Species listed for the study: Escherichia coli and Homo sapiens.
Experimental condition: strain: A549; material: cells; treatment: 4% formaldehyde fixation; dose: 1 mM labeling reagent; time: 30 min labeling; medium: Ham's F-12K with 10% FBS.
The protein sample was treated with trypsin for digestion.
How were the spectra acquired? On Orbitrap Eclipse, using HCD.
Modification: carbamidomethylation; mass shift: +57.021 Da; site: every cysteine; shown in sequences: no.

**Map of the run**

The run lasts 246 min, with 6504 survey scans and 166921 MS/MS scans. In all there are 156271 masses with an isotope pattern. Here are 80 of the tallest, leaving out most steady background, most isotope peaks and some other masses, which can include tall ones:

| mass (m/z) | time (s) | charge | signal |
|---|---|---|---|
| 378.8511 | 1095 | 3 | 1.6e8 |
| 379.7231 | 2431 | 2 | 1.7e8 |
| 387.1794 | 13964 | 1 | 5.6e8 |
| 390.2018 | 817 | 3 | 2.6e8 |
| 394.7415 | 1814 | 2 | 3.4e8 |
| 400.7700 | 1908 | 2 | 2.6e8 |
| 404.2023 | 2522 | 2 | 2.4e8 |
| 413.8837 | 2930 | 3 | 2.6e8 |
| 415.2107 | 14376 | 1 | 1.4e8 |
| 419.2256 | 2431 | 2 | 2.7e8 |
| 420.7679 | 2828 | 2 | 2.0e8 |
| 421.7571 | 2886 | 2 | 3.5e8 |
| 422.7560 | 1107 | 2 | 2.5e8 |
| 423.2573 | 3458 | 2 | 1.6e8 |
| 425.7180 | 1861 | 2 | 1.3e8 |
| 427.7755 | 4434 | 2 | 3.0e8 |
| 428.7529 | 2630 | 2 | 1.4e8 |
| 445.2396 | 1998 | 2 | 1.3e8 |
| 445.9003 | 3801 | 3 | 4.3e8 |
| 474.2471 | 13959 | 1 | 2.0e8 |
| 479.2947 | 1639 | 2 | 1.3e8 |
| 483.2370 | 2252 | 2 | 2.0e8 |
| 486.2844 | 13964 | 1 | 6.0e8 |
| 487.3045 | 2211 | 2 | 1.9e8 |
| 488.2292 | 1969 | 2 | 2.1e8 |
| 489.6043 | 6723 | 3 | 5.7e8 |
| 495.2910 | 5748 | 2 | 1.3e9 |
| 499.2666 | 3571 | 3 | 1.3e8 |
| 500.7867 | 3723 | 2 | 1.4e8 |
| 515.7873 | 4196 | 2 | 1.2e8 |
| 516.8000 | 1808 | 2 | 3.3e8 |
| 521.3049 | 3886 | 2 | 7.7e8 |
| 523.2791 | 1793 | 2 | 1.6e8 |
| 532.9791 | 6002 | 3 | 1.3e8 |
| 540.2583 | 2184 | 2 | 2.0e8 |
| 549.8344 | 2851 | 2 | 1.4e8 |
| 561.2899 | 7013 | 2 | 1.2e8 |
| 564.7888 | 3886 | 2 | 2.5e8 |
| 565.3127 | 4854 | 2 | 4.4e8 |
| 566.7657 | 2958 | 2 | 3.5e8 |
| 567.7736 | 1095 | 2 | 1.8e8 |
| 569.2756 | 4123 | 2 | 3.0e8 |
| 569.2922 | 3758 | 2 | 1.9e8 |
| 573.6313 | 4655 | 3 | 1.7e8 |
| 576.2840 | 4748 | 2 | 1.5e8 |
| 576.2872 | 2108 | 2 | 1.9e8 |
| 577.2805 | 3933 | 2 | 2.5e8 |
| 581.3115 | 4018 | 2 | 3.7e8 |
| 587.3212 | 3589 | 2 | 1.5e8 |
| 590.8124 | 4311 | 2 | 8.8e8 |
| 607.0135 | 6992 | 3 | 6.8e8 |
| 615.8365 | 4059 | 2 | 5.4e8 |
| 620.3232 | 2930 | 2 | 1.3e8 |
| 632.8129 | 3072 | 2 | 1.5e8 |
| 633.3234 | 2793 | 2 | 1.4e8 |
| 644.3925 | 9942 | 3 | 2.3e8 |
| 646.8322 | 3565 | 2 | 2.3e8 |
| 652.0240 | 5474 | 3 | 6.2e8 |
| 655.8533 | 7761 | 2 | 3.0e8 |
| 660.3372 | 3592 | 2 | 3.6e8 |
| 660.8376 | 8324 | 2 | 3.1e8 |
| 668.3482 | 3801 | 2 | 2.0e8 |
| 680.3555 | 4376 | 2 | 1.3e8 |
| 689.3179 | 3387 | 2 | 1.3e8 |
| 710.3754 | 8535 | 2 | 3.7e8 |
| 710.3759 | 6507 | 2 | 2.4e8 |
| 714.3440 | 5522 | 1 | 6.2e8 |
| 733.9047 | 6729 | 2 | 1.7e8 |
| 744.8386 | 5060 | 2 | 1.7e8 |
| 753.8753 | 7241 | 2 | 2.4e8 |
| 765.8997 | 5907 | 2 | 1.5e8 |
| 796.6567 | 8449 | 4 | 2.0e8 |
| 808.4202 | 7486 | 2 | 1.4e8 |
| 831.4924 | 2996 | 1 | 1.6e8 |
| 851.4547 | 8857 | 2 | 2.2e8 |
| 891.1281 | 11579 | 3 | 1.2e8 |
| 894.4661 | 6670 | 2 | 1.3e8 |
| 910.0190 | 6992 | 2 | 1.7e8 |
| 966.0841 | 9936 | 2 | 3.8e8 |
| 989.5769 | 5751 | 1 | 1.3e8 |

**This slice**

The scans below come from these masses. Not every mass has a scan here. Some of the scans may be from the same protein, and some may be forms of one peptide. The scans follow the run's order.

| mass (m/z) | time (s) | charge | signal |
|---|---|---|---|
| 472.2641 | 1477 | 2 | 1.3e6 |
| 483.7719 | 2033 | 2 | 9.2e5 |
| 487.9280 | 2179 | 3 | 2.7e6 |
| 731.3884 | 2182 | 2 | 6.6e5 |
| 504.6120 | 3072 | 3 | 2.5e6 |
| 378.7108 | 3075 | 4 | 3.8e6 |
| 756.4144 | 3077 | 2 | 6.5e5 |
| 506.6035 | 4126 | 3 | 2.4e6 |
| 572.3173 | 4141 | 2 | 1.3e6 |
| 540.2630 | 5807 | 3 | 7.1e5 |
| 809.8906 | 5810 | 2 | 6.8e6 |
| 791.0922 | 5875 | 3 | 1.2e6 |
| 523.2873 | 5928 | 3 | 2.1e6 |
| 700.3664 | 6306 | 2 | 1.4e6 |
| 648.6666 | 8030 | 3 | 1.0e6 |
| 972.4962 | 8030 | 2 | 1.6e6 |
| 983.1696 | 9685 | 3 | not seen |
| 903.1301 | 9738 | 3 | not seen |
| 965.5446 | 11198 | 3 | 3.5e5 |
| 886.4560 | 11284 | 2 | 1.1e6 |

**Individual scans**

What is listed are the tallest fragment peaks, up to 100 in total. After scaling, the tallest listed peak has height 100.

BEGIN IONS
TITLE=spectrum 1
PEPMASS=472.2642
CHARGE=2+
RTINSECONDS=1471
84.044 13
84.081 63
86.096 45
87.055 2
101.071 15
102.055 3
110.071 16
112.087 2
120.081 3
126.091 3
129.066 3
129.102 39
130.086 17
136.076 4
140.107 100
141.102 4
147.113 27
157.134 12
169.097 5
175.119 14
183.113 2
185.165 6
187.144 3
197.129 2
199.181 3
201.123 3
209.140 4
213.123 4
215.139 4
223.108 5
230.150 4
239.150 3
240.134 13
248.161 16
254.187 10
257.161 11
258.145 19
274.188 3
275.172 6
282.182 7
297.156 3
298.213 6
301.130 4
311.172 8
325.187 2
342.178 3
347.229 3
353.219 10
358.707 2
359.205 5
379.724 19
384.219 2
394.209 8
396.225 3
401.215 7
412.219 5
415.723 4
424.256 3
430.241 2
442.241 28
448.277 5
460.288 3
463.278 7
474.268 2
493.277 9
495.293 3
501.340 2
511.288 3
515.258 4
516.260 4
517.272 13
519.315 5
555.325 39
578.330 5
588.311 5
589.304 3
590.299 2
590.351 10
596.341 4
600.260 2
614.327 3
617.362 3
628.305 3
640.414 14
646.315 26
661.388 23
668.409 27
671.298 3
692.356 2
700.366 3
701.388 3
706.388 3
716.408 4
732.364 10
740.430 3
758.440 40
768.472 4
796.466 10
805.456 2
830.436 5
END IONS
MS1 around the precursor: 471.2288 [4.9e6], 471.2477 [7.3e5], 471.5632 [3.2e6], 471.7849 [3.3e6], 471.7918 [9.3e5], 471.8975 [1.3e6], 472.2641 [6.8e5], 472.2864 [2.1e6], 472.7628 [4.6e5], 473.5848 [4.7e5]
Ion assignments: y1 +R = 175.119, y3 +PS = 359.205, y4 +A = 430.241, y5 +S = 517.272, y6 +E = 646.315, y7 +K(prop) = 830.436, y7^2 = 415.723, b2 +LK(prop) = 298.213, y3-NH3 = 342.178, y6-H2O = 628.305, imm E-H2O = 84.044, imm L/I = 86.096, imm E = 102.055, imm R-NH3 = 112.087
Best match: LK(prop)ESAPSR
Match confidence: toss-up
Not ruled out: -
Source protein: Retinol dehydrogenase 11 (RDH11, Q8TC12), if the peptide is right

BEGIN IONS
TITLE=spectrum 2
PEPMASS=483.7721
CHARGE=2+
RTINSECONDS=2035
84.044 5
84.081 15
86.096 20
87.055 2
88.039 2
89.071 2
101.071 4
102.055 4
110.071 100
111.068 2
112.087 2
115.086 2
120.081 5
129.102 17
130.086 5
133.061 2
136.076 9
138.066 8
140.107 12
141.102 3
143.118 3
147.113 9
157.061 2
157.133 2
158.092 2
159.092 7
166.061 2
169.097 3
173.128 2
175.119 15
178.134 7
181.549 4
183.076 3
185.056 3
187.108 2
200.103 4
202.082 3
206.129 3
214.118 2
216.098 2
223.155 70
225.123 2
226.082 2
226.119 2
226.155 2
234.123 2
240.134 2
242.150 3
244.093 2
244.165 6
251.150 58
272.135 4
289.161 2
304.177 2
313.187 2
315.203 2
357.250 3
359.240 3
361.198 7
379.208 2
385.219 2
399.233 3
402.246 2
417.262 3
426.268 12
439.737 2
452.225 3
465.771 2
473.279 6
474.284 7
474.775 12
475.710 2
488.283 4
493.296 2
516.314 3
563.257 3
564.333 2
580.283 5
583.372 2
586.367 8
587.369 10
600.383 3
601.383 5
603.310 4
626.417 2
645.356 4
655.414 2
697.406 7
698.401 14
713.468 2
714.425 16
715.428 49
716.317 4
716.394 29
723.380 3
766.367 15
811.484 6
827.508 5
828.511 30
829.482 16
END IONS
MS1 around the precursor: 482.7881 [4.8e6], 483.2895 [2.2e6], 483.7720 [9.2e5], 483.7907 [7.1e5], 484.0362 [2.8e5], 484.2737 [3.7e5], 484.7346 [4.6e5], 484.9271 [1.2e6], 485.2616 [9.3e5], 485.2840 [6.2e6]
Ion assignments: y1 +R = 175.119, y2 +K(prop) = 359.240, y3 +E = 488.283, y4 +D = 603.310, y5 +L = 716.394, y6 +L = 829.482, b2 +HL = 251.150, b4^2 +LD = 240.134, y1-NH3 = 158.092, a2 = 223.155, imm E-H2O = 84.044, imm L/I = 86.096, imm D = 88.039, imm E = 102.055, imm H = 110.071, imm R-NH3 = 112.087
Best match: HLLDEK(prop)R
Match confidence: very likely
Not ruled out: -
Source protein: Nuclear cap-binding protein subunit 3 (NCBP3, Q53F19)

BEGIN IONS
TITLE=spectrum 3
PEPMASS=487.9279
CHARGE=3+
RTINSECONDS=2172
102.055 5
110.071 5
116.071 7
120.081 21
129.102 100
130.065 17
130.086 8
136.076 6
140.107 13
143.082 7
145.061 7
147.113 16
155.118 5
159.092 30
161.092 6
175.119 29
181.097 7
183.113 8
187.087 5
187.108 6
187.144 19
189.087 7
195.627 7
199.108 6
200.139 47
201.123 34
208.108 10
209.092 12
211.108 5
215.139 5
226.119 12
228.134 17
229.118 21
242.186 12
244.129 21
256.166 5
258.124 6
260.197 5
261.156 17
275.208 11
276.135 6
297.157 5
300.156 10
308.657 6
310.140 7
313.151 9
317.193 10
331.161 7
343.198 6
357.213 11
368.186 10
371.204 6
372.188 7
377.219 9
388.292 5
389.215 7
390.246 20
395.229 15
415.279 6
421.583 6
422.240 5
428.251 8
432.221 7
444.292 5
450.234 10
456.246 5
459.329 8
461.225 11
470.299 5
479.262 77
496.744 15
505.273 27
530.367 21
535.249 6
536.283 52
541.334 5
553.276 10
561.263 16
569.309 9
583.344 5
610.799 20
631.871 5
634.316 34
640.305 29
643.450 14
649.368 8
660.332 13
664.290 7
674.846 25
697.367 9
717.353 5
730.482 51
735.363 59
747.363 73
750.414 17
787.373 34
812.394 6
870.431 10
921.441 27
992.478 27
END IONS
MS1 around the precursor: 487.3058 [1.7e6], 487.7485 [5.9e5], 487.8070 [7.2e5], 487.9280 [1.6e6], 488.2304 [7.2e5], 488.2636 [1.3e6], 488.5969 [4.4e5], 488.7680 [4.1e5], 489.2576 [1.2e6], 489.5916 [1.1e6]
Ion assignments: y1 +R = 175.119, y3 +SK = 390.246, y3^2 = 195.627, y4 +D = 505.273, y5 +E = 634.316, y6 +T = 735.363, y6^2 = 368.186, y7 +W = 921.441, y7^2 = 461.225, y8 +A = 992.478, y8^2 = 496.744, y10^2 +DI = 610.799, y11^2 +K = 674.846, y11^3 = 450.234, b2 +IK = 242.186, b3 +D = 357.213, b4 +I = 470.299, b5 +A = 541.334, y5-H2O^2 = 308.657, y6-H2O = 717.353, DIA internal = 300.156, KDIA internal = 428.251, imm E = 102.055, imm W = 159.092
Best match: IKDIAWTEDSKR
Match confidence: near certain
Not ruled out: -
Source protein: WD repeat-containing protein 1 (WDR1, O75083)
Likely interfering peptide: SGVSLAALKK/2 at m/z 487.31, with b2 = 145.061, y1 = 147.113, b3 = 244.129, y2 = 275.208, b4 = 331.161, y3 = 388.292, y4 = 459.329, y5 = 530.367, y6 = 643.450, y7 = 730.482

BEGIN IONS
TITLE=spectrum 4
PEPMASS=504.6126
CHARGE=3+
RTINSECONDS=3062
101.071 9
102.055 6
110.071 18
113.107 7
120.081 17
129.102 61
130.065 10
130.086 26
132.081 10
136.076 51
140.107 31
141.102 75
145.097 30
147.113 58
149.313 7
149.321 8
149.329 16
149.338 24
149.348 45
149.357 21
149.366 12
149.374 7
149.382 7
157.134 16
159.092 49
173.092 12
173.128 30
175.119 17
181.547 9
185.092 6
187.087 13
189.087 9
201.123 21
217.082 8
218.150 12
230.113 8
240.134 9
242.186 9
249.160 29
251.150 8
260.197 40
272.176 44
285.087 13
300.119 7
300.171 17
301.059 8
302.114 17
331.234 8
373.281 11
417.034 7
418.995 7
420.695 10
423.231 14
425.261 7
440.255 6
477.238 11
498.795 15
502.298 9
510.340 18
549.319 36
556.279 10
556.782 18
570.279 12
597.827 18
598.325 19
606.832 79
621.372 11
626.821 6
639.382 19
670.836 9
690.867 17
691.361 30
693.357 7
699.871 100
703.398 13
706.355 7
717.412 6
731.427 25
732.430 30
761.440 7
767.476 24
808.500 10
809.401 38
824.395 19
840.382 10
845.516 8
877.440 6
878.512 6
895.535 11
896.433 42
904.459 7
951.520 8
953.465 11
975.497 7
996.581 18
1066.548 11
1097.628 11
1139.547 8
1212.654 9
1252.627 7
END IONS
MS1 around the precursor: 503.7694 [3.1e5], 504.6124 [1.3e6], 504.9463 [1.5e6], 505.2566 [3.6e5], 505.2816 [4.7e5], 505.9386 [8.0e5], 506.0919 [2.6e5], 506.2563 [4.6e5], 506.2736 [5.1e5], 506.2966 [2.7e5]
Ion assignments: y1 +K = 147.113, y2 +L = 260.197, y3 +L = 373.281, y4 +H = 510.340, y5 +E = 639.382, y6 +K = 767.476, y7 +Q = 895.535, y8 +T = 996.581, y8^2 = 498.795, y9 +T = 1097.628, y9^2 = 549.319, y10 +D = 1212.654, y10^2 = 606.832, y11^2 +W = 699.871, b2 +IW = 300.171, b9 = 1139.547, b9^2 = 570.279, b10 +L = 1252.627, b10^2 = 626.821, y1-H2O = 129.102, y1-NH3 = 130.086, y2-H2O = 242.186, y5-H2O = 621.372, y7-NH3 = 878.512, y10-H2O^2 = 597.827, y10-NH3^2 = 598.325, y11-H2O^2 = 690.867, y11-NH3^2 = 691.361, a2 = 272.176, DT-CO internal = 189.087, DT internal = 217.082, TQ internal = 230.113, HL internal = 251.150, WD internal = 302.114, imm Q = 101.071, imm E = 102.055, imm H = 110.071, imm W = 159.092
Best match: IWDTTQKEHLLK
Match confidence: near certain
Not ruled out: -
Source protein: WD repeat-containing protein 1 (WDR1, O75083)

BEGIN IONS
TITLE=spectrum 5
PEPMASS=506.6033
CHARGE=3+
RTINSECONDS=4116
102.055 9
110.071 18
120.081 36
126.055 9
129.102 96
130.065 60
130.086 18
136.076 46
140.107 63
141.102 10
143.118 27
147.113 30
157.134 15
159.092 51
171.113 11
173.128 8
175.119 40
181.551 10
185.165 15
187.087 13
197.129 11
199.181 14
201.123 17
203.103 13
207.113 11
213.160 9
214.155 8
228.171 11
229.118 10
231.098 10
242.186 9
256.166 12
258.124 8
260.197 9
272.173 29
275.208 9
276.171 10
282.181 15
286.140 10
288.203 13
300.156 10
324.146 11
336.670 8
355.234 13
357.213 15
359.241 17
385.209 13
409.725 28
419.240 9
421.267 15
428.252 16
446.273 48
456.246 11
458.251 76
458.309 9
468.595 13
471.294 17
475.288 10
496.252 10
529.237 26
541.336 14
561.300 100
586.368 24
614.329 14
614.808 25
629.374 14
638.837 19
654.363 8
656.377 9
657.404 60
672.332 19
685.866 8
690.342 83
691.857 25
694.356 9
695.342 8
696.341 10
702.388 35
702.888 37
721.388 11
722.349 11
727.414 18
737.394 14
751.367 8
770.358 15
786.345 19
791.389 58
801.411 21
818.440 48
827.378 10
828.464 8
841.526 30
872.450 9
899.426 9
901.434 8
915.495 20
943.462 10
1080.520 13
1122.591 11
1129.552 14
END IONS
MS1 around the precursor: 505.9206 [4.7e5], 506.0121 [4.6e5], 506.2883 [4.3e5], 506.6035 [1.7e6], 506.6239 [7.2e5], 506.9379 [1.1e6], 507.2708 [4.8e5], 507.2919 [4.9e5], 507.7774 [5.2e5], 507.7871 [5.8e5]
Relative to scan 3, this peptide measures about 56.03 Da heavier. The peaks in common include scan 3's b2, b3, b5 and y1. Shifted by that mass: that scan's y3 to 446.273, y4 to 561.300, y5 to 690.342, y6 to 791.389.
Ion assignments: y1 +R = 175.119, y2 +K(prop) = 359.241, y3 +S = 446.273, y4 +D = 561.300, y5 +E = 690.342, y6 +T = 791.389, b2 +IK = 242.186, b3 +D = 357.213, b5 +IA = 541.336, b6 +W = 727.414, b7 +T = 828.464, y5-H2O = 672.332, y5-H2O^2 = 336.670, DIA internal = 300.156, KDIA internal = 428.252, imm E = 102.055, imm W = 159.092
Best match: IKDIAWTEDSK(prop)R
Match confidence: very likely
Not ruled out: -
Source protein: WD repeat-containing protein 1 (WDR1, O75083)

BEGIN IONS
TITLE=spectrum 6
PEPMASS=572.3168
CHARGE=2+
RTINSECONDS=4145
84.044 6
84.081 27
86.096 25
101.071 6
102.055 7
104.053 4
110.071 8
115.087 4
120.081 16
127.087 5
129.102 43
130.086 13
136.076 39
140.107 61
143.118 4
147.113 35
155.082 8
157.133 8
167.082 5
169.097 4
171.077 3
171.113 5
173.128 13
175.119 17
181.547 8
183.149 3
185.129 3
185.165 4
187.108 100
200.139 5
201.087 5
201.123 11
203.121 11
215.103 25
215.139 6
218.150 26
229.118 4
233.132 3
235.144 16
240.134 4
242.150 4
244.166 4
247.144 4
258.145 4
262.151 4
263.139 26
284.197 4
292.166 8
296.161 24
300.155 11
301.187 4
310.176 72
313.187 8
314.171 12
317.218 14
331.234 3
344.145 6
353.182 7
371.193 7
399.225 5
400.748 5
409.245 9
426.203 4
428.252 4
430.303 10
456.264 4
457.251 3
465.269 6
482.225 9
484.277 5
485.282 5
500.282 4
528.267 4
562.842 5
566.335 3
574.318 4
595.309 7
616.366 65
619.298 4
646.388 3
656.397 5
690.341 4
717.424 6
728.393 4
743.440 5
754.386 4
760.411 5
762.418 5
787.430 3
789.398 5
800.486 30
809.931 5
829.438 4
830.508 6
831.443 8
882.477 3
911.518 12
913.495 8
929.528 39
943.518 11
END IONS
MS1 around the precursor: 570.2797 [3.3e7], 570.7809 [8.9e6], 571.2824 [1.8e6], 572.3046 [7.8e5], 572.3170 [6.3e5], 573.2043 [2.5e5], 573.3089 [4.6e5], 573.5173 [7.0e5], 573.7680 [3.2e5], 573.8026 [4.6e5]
Ion assignments: y1 +K = 147.113, y2 +A = 218.150, y3 +V = 317.218, y4 +L = 430.303, y6 +GE = 616.366, y7 +K(prop) = 800.486, y7^2 = 400.748, y8 +E = 929.528, y8^2 = 465.269, b2 +DV = 215.103, b3 +E = 344.145, b4 +K(prop) = 528.267, y1-H2O = 129.102, y1-NH3 = 130.086, y2-H2O = 200.139, y2-NH3 = 201.123, y8-H2O = 911.518, y8-H2O^2 = 456.264, a2 = 187.108, LVA internal = 284.197, GEL internal = 300.155, EK(prop)G-H2O internal = 353.182, EK(prop)G internal = 371.193, GELV internal = 399.225, K(prop)GEL internal = 484.277, imm E-H2O = 84.044, imm K-NH3 = 84.081, imm L/I = 86.096, imm E = 102.055
Best match: DVEK(prop)GELVAK
Match confidence: very likely
Not ruled out: -
Source protein: Retinol dehydrogenase 11 (RDH11, Q8TC12)

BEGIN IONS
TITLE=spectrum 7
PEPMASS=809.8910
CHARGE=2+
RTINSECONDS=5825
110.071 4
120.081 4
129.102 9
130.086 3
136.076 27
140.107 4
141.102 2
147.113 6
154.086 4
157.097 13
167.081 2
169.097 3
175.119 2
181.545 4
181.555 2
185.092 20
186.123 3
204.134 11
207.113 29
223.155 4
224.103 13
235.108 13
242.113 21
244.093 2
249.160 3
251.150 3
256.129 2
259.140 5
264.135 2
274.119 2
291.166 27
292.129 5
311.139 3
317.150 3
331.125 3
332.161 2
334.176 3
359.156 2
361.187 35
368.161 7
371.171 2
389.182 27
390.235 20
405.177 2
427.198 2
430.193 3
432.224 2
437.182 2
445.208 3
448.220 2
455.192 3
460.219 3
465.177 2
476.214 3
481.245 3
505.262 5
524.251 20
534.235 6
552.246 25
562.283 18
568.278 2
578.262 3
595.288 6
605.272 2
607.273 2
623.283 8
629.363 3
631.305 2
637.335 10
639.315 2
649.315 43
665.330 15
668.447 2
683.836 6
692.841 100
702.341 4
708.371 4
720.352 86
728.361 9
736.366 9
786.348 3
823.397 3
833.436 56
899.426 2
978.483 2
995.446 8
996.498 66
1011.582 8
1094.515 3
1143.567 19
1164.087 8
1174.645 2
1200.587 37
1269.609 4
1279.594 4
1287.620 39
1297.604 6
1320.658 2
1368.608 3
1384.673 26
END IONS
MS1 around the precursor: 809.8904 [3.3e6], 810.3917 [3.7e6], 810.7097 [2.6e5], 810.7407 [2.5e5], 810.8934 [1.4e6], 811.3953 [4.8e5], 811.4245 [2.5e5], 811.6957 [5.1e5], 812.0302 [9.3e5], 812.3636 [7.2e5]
Ion assignments: y1 +K = 147.113, y2 +G = 204.134, y3 +S = 291.166, y4 +V = 390.235, y5 +D = 505.262, y6 +G = 562.283, y7 +S = 649.315, y8 +A = 720.352, y9 +I = 833.436, y10 +Y = 996.498, y11 +F = 1143.567, y12 +G = 1200.587, y13 +S = 1287.620, y14 +P = 1384.673, y14^2 = 692.841, y15^2 +A = 728.361, b2 +YA = 235.108, b3 +P = 332.161, b5 +SG = 476.214, b6 +F = 623.283, b7 +Y = 786.348, b8 +I = 899.426, y1-H2O = 129.102, y1-NH3 = 130.086, y2-H2O = 186.123, y7-H2O = 631.305, y8-H2O = 702.341, y10-H2O = 978.483, y13-H2O = 1269.609, y14-H2O^2 = 683.836, b6-H2O = 605.272, a2 = 207.113, a5 = 448.220, a6 = 595.288, AP-CO internal = 141.102, PS-CO internal = 157.097, PS-H2O internal = 167.081, AP internal = 169.097, PS internal = 185.092, PSG-H2O internal = 224.103, PSG internal = 242.113, APS internal = 256.129, SGF-H2O internal = 274.119, SGF internal = 292.129, FY internal = 311.139, ASGD internal = 331.125, SGDV internal = 359.156, GFY internal = 368.161, PSGF internal = 389.182, SGFY internal = 455.192, GFYI internal = 481.245, PSGFY internal = 552.246, PSGFYI internal = 665.330, imm F = 120.081, imm Y = 136.076
Best match: YAPSGFYIASGDVSGK
Match confidence: near certain
Not ruled out: -
Source protein: WD repeat-containing protein 1 (WDR1, O75083)

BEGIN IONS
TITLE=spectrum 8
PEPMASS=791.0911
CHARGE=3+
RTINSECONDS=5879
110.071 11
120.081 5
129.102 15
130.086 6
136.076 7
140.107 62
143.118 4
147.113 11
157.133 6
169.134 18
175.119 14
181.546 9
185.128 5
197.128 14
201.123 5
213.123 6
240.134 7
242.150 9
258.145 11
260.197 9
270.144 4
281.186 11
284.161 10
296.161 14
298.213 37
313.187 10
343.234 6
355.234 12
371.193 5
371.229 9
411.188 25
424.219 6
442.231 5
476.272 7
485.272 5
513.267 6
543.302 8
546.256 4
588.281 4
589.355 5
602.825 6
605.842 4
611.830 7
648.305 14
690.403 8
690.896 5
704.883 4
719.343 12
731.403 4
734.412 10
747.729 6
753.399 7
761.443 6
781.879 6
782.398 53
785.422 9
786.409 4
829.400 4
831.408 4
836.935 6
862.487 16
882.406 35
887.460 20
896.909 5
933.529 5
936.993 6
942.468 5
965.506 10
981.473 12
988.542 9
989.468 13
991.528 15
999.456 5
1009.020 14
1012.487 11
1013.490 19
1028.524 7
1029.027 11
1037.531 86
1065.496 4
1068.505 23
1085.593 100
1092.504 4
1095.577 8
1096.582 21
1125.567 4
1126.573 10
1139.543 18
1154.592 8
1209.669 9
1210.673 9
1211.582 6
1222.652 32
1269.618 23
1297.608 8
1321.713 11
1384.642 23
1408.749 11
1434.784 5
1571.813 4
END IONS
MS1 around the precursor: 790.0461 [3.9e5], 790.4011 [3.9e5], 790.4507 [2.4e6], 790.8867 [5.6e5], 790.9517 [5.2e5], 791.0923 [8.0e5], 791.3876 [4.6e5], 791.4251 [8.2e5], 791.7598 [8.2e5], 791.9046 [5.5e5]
Ion assignments: y1 +R = 175.119, y6 = 731.403, y9 +GTV = 988.542, y10 +P = 1085.593, y10^2 = 543.302, y11 +H = 1222.652, y11^2 = 611.830, y12 +V = 1321.713, y13 +S = 1408.749, y13^2 = 704.883, y14 +Y = 1571.813, y14^2 = 786.409, y15^2 +T = 836.935, y16^2 +T = 887.460, y17^2 +V = 936.993, y18^2 +G = 965.506, y19^2 +S = 1009.020, y20^2 +G = 1037.531, y21^3 +K(prop) = 753.399, b2 +LK(prop) = 298.213, b3 +G = 355.234, y11-H2O^2 = 602.825, y20-H2O^2 = 1028.524, y20-NH3^2 = 1029.027, b2-NH3 = 281.186, b4-NH3^2 = 213.123, precursor-NH3^3 = 785.422, GVT-H2O internal = 240.134, GVT internal = 258.145, imm H = 110.071, imm Y = 136.076
Best match: LK(prop)GSGVTTYSVHPGTVQSELVR
Match confidence: very likely
Not ruled out: -
Source protein: Retinol dehydrogenase 11 (RDH11, Q8TC12)

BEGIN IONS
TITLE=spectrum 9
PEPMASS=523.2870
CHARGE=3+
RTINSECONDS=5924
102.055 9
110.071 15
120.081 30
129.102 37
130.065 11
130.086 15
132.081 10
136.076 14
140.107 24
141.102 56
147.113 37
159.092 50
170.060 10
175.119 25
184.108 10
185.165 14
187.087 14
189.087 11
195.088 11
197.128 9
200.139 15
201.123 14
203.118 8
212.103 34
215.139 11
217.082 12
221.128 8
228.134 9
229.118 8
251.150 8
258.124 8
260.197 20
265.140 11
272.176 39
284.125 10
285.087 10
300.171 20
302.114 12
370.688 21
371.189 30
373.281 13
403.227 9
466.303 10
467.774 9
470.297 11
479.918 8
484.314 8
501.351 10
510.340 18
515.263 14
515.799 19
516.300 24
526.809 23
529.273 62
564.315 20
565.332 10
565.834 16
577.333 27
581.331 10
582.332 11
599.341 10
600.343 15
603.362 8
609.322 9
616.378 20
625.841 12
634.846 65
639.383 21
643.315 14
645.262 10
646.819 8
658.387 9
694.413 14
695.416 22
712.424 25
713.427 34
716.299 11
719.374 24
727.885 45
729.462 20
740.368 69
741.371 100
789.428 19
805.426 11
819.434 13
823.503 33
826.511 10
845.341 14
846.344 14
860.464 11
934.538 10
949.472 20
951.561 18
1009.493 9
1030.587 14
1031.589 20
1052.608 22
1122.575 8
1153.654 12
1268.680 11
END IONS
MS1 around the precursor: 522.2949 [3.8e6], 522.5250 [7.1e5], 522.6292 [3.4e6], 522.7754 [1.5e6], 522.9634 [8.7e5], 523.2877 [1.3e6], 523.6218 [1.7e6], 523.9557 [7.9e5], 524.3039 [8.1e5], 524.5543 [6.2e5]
Compared with scan 4, this peptide measures about 56.02 Da heavier. Shared peaks include scan 4's b2, y1, y2, y3, y4 and y5. Shifted by that mass, divided by the ion's charge: scan 4's y6 to 823.503, y7 to 951.561, y8 to 1052.608, y8^2 to 526.809, y9 to 1153.654.
Ion assignments: y1 +K = 147.113, y2 +L = 260.197, y3 +L = 373.281, y4 +H = 510.340, y5 +E = 639.383, y6 +K(prop) = 823.503, y7 +Q = 951.561, y8 +T = 1052.608, y8^2 = 526.809, y9 +T = 1153.654, y9^2 = 577.333, y10 +D = 1268.680, y10^2 = 634.846, y11^2 +W = 727.885, b2 +IW = 300.171, y1-H2O = 129.102, y1-NH3 = 130.086, y7-NH3 = 934.538, y7-NH3^2 = 467.774, y10-H2O^2 = 625.841, y11-NH3^2 = 719.374, a2 = 272.176, K(prop)EHL internal = 564.315, imm E = 102.055, imm H = 110.071, imm W = 159.092
Best match: IWDTTQK(prop)EHLLK
Match confidence: very likely
Not ruled out: -
Source protein: WD repeat-containing protein 1 (WDR1, O75083)

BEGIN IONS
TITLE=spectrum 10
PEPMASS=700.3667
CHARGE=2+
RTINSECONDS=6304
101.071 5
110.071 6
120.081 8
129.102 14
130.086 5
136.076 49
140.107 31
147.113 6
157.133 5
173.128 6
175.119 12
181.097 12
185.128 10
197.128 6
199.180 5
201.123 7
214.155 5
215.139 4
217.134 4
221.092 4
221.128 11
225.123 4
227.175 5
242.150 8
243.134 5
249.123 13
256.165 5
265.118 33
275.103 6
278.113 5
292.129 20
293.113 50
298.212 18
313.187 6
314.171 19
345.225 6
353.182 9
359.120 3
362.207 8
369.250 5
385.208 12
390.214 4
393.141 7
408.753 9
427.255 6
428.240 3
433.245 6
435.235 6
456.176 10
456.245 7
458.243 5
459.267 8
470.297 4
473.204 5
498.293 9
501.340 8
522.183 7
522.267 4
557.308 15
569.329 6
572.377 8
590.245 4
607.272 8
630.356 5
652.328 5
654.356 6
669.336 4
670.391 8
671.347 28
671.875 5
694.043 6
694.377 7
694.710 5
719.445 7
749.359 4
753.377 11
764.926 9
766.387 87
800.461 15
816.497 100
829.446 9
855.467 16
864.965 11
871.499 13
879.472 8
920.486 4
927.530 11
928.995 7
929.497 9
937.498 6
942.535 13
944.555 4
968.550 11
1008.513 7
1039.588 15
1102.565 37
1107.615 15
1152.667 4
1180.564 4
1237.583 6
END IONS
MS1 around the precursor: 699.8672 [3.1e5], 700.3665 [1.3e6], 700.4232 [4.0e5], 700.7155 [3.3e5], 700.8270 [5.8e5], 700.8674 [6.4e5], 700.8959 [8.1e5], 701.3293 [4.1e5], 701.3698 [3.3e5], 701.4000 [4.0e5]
Ion assignments: y1 +K = 147.113, y4 +GK(prop)I = 501.340, y5 +A = 572.377, y6 +F = 719.445, y7 +P = 816.497, y7^2 = 408.753, y8 +Q = 944.555, y9 +Y = 1107.615, b2 +YE = 293.113, b3 +Y = 456.176, y1-H2O = 129.102, y1-NH3 = 130.086, y8-NH3 = 927.530, b2-H2O = 275.103, a2 = 265.118, AGK(prop) internal = 313.187, PFAGK(prop) internal = 557.308, PFAGK(prop)I internal = 670.391, imm Q = 101.071, imm F = 120.081, imm Y = 136.076
Best match: YEYQPFAGK(prop)IK
Match confidence: very likely
Not ruled out: -
Source protein: WD repeat-containing protein 1 (WDR1, O75083)

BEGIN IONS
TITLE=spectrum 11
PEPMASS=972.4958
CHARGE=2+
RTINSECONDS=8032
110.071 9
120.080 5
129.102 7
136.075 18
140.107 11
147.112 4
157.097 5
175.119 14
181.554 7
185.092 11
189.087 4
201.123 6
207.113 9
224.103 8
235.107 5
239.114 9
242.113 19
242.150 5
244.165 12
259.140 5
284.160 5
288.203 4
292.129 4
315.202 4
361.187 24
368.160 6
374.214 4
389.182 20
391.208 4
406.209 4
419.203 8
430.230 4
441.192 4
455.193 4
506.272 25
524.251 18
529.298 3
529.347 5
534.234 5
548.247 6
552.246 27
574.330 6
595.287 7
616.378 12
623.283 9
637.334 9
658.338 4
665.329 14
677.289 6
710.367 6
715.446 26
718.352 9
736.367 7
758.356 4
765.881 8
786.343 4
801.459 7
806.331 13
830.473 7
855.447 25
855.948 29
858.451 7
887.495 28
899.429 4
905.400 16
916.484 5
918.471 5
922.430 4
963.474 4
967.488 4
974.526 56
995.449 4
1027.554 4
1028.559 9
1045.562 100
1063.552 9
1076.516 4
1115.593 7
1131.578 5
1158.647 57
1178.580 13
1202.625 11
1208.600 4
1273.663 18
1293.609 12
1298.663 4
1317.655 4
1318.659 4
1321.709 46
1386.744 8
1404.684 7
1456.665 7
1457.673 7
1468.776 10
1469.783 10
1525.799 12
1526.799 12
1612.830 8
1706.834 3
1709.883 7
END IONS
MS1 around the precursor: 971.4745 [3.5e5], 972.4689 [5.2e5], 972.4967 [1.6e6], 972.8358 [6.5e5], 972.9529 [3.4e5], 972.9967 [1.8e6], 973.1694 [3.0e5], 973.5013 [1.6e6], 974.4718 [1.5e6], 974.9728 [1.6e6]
Relative to scan 7, this peptide measures about 325.21 Da heavier. Recurring here: scan 7's b2, b6, b7 and b8. Moved by the same mass: scan 7's y2 to 529.347 (y4 here), y3 to 616.378 (y5 here), y4 to 715.446 (y6 here), y5 to 830.473 (y7 here), y6 to 887.495 (y8 here).
Ion assignments: y1 +R = 175.119, y2 +L = 288.203, y4 +GK(prop) = 529.347, y5 +S = 616.378, y6 +V = 715.446, y7 +D = 830.473, y8 +G = 887.495, y9 +S = 974.526, y10 +A = 1045.562, y11 +I = 1158.647, y12 +Y = 1321.709, y13 +F = 1468.776, y14 +G = 1525.799, y15 +S = 1612.830, y16 +P = 1709.883, y16^2 = 855.447, b2 +YA = 235.107, b6 = 623.283, b7 +Y = 786.343, b8 +I = 899.429, y10-H2O = 1027.554, a2 = 207.113, a6 = 595.287, PS-CO internal = 157.097, PS internal = 185.092, PSG-H2O internal = 224.103, PSG internal = 242.113, GK(prop) internal = 242.150, SGF internal = 292.129, GFY internal = 368.160, PSGF internal = 389.182, SGFY internal = 455.193, PSGFY internal = 552.246, PSGFYI internal = 665.329, imm F = 120.080, imm Y = 136.075, y16^2 M+1 = 855.948, y13 M+1 = 1469.783, y14 M+1 = 1526.799
Best match: YAPSGFYIASGDVSGK(prop)LR
Match confidence: very likely
Not ruled out: -
Source protein: WD repeat-containing protein 1 (WDR1, O75083)

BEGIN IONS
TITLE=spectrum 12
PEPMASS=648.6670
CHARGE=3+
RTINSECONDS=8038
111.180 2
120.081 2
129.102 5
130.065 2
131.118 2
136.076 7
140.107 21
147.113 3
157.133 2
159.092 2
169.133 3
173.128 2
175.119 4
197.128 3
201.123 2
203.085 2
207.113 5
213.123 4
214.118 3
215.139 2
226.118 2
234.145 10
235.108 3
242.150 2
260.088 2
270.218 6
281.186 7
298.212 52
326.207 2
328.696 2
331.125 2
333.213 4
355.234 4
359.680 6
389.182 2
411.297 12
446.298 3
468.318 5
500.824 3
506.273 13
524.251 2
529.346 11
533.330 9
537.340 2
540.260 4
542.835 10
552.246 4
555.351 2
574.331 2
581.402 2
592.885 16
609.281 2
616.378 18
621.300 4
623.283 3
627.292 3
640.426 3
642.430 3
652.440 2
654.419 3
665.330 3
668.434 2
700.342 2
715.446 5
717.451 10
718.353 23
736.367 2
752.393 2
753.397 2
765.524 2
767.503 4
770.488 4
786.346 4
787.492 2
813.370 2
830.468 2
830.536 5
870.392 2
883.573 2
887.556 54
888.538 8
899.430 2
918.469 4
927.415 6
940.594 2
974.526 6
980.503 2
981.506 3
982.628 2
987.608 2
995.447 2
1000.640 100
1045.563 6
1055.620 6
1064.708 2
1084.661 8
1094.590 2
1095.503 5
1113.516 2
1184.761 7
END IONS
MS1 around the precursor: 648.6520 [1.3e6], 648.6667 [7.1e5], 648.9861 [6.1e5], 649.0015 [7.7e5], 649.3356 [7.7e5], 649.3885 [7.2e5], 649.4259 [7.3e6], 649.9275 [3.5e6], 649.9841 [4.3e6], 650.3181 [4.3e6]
Ion assignments: y1 +R = 175.119, y4 +GK(prop)L = 529.346, y5 +S = 616.378, y6 +V = 715.446, y7 +D = 830.468, y9 +SG = 974.526, y10 +A = 1045.563, b2 +YA = 235.108, b6 = 623.283, b7 +Y = 786.346, b8 +I = 899.430, a2 = 207.113, imm F = 120.081, imm Y = 136.076
Best match: YAPSGFYIASGDVSGK(prop)LR
Match confidence: toss-up
Not ruled out: -
Source protein: WD repeat-containing protein 1 (WDR1, O75083), if the peptide is right

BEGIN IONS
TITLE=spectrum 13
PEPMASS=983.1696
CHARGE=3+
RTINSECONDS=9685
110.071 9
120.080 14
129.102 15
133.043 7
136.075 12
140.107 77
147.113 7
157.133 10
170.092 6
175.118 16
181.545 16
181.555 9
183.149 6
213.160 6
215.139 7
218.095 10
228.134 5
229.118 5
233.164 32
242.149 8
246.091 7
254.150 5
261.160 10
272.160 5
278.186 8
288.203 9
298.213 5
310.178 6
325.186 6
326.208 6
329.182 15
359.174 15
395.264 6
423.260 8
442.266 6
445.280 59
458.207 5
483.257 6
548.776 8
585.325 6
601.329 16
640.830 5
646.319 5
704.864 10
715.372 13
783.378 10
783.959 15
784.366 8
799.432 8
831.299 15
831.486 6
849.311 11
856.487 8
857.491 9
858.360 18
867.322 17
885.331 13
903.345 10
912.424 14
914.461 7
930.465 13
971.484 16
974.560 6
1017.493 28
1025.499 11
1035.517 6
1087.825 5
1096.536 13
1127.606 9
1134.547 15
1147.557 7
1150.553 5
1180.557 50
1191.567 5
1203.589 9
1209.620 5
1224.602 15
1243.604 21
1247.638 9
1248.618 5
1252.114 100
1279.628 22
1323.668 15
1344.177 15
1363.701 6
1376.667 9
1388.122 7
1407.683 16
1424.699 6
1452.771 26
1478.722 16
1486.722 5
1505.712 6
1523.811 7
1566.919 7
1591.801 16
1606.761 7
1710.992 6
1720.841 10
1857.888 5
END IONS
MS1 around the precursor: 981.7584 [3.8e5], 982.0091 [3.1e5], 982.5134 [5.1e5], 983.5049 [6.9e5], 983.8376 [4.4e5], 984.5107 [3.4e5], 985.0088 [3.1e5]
Ion assignments: y1 +R = 175.118, y2 +L = 288.203, y5 +PSE = 601.329, y6 +N = 715.372, y8 +TN = 930.465, y9 +S = 1017.493, y10 +Y = 1180.557, y11 +V = 1279.628, y12 +Q = 1407.683, y13 +A = 1478.722, y14 +L = 1591.801, y15 +E = 1720.841, y21^2 = 1203.589, y22^2 +P = 1252.114, y23^2 +K(prop) = 1344.177, b2 +FI = 261.160, b3 +K(prop) = 445.280, b7 = 856.487, y22-NH3^2 = 1243.604, a2 = 233.164, QV internal = 228.134, IK(prop) internal = 298.213, IK(prop)P internal = 395.264, PLSNA internal = 483.257, PLSNAY internal = 646.319, imm H = 110.071, imm F = 120.080, imm Y = 136.075
Best match: FIK(prop)PLSNAYHELAQVYSTNNPSELR
Match confidence: very likely
Not ruled out: -
Source protein: COP9 signalosome complex subunit 3 (COPS3, Q9UNS2)

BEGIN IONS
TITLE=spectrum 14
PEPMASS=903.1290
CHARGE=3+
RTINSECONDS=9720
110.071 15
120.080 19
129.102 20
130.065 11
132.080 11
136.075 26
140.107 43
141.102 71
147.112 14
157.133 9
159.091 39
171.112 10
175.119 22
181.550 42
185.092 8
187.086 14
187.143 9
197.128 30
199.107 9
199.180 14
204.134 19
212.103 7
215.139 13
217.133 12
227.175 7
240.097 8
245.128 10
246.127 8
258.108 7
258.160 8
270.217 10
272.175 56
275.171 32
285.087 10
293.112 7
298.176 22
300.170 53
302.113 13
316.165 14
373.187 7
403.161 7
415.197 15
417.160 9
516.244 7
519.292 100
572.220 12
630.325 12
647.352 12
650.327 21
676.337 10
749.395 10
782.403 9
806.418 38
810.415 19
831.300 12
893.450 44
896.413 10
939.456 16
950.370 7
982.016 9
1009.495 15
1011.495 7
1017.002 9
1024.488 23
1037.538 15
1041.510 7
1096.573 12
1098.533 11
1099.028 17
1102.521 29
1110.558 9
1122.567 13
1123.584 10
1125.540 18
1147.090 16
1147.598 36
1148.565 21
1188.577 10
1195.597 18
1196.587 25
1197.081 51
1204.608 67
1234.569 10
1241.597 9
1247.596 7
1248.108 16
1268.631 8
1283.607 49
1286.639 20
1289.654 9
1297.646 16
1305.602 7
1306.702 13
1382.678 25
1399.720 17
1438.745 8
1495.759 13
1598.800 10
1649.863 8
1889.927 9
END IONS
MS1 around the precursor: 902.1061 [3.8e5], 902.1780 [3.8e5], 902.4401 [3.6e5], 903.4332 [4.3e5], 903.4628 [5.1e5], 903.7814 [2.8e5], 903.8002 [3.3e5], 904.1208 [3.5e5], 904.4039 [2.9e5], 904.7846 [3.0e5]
Compared with scan 9, this peptide measures about 1139.53 Da heavier. Shared peaks include scan 9's b2 and y1. Moved by the same mass, divided by the ion's charge: scan 9's y2 to 1399.720 (y11 here), y4 to 1649.863 (y13 here), y8^2 to 1096.573 (y17^2 here), y9^2 to 1147.090 (y18^2 here), y10^2 to 1204.608 (y19^2 here).
Ion assignments: y1 +K = 147.112, y2 +G = 204.134, y3 +A = 275.171, y5 +PF = 519.292, y6 +Q = 647.352, y7 +Y = 810.415, y8 +E = 939.456, y9 +Y = 1102.521, y10 +K(prop) = 1286.639, y11 +L = 1399.720, y13 +HL = 1649.863, y15^2 +K(prop)E = 982.016, y17^2 +TQ = 1096.573, y18^2 +T = 1147.090, y19^2 +D = 1204.608, y20^2 +W = 1297.646, b2 +IW = 300.170, b3 +D = 415.197, b4 +T = 516.244, y1-H2O = 129.102, y6-NH3 = 630.325, y10-H2O = 1268.631, y16-NH3^2 = 1037.538, a2 = 272.175, PFA internal = 316.165, QPF internal = 373.187, WDT internal = 403.161, imm H = 110.071, imm F = 120.080, imm Y = 136.075, imm W = 159.091, y18^2 M+1 = 1147.598
Best match: IWDTTQK(prop)EHLLK(prop)YEYQPFAGK
Match confidence: very likely
Not ruled out: -
Source protein: WD repeat-containing protein 1 (WDR1, O75083)

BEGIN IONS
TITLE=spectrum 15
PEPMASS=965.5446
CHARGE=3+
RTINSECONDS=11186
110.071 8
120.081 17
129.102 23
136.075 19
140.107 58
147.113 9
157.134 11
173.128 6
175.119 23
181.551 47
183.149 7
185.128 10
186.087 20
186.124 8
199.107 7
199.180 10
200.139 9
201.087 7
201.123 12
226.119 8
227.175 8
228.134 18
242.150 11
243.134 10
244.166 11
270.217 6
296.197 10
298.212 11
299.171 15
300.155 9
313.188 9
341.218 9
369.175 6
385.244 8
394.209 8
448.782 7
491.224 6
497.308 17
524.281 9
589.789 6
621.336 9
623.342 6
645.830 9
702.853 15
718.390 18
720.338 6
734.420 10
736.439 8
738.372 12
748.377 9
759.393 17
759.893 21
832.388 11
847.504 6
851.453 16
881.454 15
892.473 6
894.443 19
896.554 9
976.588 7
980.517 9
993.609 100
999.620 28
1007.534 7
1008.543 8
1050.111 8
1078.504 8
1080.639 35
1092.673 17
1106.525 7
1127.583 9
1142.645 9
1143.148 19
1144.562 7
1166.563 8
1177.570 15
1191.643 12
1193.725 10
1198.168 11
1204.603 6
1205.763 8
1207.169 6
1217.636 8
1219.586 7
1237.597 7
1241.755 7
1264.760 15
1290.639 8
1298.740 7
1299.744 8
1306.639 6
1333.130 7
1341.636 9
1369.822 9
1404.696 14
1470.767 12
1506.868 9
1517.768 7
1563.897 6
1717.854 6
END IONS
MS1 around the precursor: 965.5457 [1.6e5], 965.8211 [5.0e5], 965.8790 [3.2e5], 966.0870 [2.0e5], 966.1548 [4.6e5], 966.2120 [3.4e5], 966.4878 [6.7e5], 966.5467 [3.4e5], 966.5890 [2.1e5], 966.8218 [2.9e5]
Ion assignments: y1 +K = 147.113, y8 = 896.554, y8^2 = 448.782, y9 +P = 993.609, y9^2 = 497.308, y10 +S = 1080.639, y11 +L = 1193.725, y12 +A = 1264.760, b8 = 748.377, b12 = 1106.525, b13 +A = 1177.570, b14 +L = 1290.639, b14^2 = 645.830, b15 +N = 1404.696, b15^2 = 702.853, b16 +I = 1517.768, b16^2 = 759.393, b18^2 +LA = 851.453, y1-H2O = 129.102, y9-NH3 = 976.588, GGA internal = 186.087, ILA internal = 298.212, ALN internal = 299.171, LNI internal = 341.218, LALS internal = 385.244, PPAQ internal = 394.209, PAQNL internal = 524.281, PPAQNL internal = 621.336, imm F = 120.081, b16^2 M+1 = 759.893
Best match: VKGFGGAMTDAAALNILALSPPAQNLLLK
Match confidence: very likely
Not ruled out: -
Source protein: Lysosomal acid glucosylceramidase (GBA1, P04062)

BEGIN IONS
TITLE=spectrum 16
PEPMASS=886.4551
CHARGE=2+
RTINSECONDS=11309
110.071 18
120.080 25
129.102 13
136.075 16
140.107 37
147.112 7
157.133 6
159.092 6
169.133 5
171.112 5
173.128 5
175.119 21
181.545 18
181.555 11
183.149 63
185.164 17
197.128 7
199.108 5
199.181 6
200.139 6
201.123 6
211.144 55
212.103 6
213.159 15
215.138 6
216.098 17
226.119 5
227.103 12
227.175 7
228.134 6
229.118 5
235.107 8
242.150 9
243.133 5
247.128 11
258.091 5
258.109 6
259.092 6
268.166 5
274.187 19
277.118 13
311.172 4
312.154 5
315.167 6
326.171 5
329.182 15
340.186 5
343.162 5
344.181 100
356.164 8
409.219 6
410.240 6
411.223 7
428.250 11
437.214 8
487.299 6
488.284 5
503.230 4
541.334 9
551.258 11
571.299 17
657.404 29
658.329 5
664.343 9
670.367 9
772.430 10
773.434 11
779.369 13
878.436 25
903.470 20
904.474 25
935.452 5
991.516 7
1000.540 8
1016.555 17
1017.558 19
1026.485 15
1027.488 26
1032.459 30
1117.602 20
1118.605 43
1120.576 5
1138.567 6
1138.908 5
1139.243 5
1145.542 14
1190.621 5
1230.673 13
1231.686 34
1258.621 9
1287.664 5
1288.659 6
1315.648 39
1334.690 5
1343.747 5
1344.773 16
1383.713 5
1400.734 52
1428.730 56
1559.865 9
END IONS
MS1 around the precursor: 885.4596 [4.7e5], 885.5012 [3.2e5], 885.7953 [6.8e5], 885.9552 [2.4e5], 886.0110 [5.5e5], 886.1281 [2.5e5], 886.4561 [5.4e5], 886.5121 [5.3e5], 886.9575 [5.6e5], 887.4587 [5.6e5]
Ion assignments: y2 +ID = 247.128, y3 +P = 344.181, b4 = 571.299, b5 +V = 670.367, b8 +SCD = 1032.459, b9 +L = 1145.542, b10 +L = 1258.621, b11 +G = 1315.648, b11^2 = 658.329, b12 +L = 1428.730, y2-H2O = 229.118, y3-H2O = 326.171, a12 = 1400.734, GLP internal = 268.166, imm W = 159.092
Best match: RLWDVSCDLLGLPID
Match confidence: near certain
Not ruled out: -
Source protein: Retinol dehydrogenase 11 (RDH11, Q8TC12)

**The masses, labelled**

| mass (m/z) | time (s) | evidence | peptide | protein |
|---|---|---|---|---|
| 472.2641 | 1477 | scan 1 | LK(prop)ESAPSR (only a guess) | RDH11, if the peptide is right |
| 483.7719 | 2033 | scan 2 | HLLDEK(prop)R | NCBP3 |
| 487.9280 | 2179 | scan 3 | IKDIAWTEDSKR | WDR1 |
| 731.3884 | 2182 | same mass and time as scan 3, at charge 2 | IKDIAWTEDSKR | WDR1 |
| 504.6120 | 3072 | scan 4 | IWDTTQKEHLLK | WDR1 |
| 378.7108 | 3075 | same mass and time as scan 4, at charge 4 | IWDTTQKEHLLK | WDR1 |
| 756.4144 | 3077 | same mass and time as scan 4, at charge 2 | IWDTTQKEHLLK | WDR1 |
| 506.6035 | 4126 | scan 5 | IKDIAWTEDSK(prop)R | WDR1 |
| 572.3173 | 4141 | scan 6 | DVEK(prop)GELVAK | RDH11 |
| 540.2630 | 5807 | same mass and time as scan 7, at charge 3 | YAPSGFYIASGDVSGK | WDR1 |
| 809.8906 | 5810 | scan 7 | YAPSGFYIASGDVSGK | WDR1 |
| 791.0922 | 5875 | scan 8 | LK(prop)GSGVTTYSVHPGTVQSELVR | RDH11 |
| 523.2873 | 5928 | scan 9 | IWDTTQK(prop)EHLLK | WDR1 |
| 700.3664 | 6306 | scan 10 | YEYQPFAGK(prop)IK | WDR1 |
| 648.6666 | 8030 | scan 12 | YAPSGFYIASGDVSGK(prop)LR (only a guess) | WDR1, if the peptide is right |
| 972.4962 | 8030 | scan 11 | YAPSGFYIASGDVSGK(prop)LR | WDR1 |
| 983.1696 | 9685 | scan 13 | FIK(prop)PLSNAYHELAQVYSTNNPSELR | COPS3 |
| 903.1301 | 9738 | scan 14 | IWDTTQK(prop)EHLLK(prop)YEYQPFAGK | WDR1 |
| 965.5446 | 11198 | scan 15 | VKGFGGAMTDAAALNILALSPPAQNLLLK | GBA1 |
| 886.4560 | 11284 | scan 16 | RLWDVSCDLLGLPID | RDH11 |

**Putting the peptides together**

- Scans 3, 4, 5, 7, 9, 10, 11 and 14: 6 peptides of WD repeat-containing protein 1 (WDR1, O75083). These scans cover residues 66-116 of its 606 residues. Scan 12 may belong here too.
- Scans 6, 8 and 16: 3 peptides of Retinol dehydrogenase 11 (RDH11, Q8TC12). These scans cover residues 74-83, 220-241 and 304-318 of its 318 residues. Scan 1 may belong here too.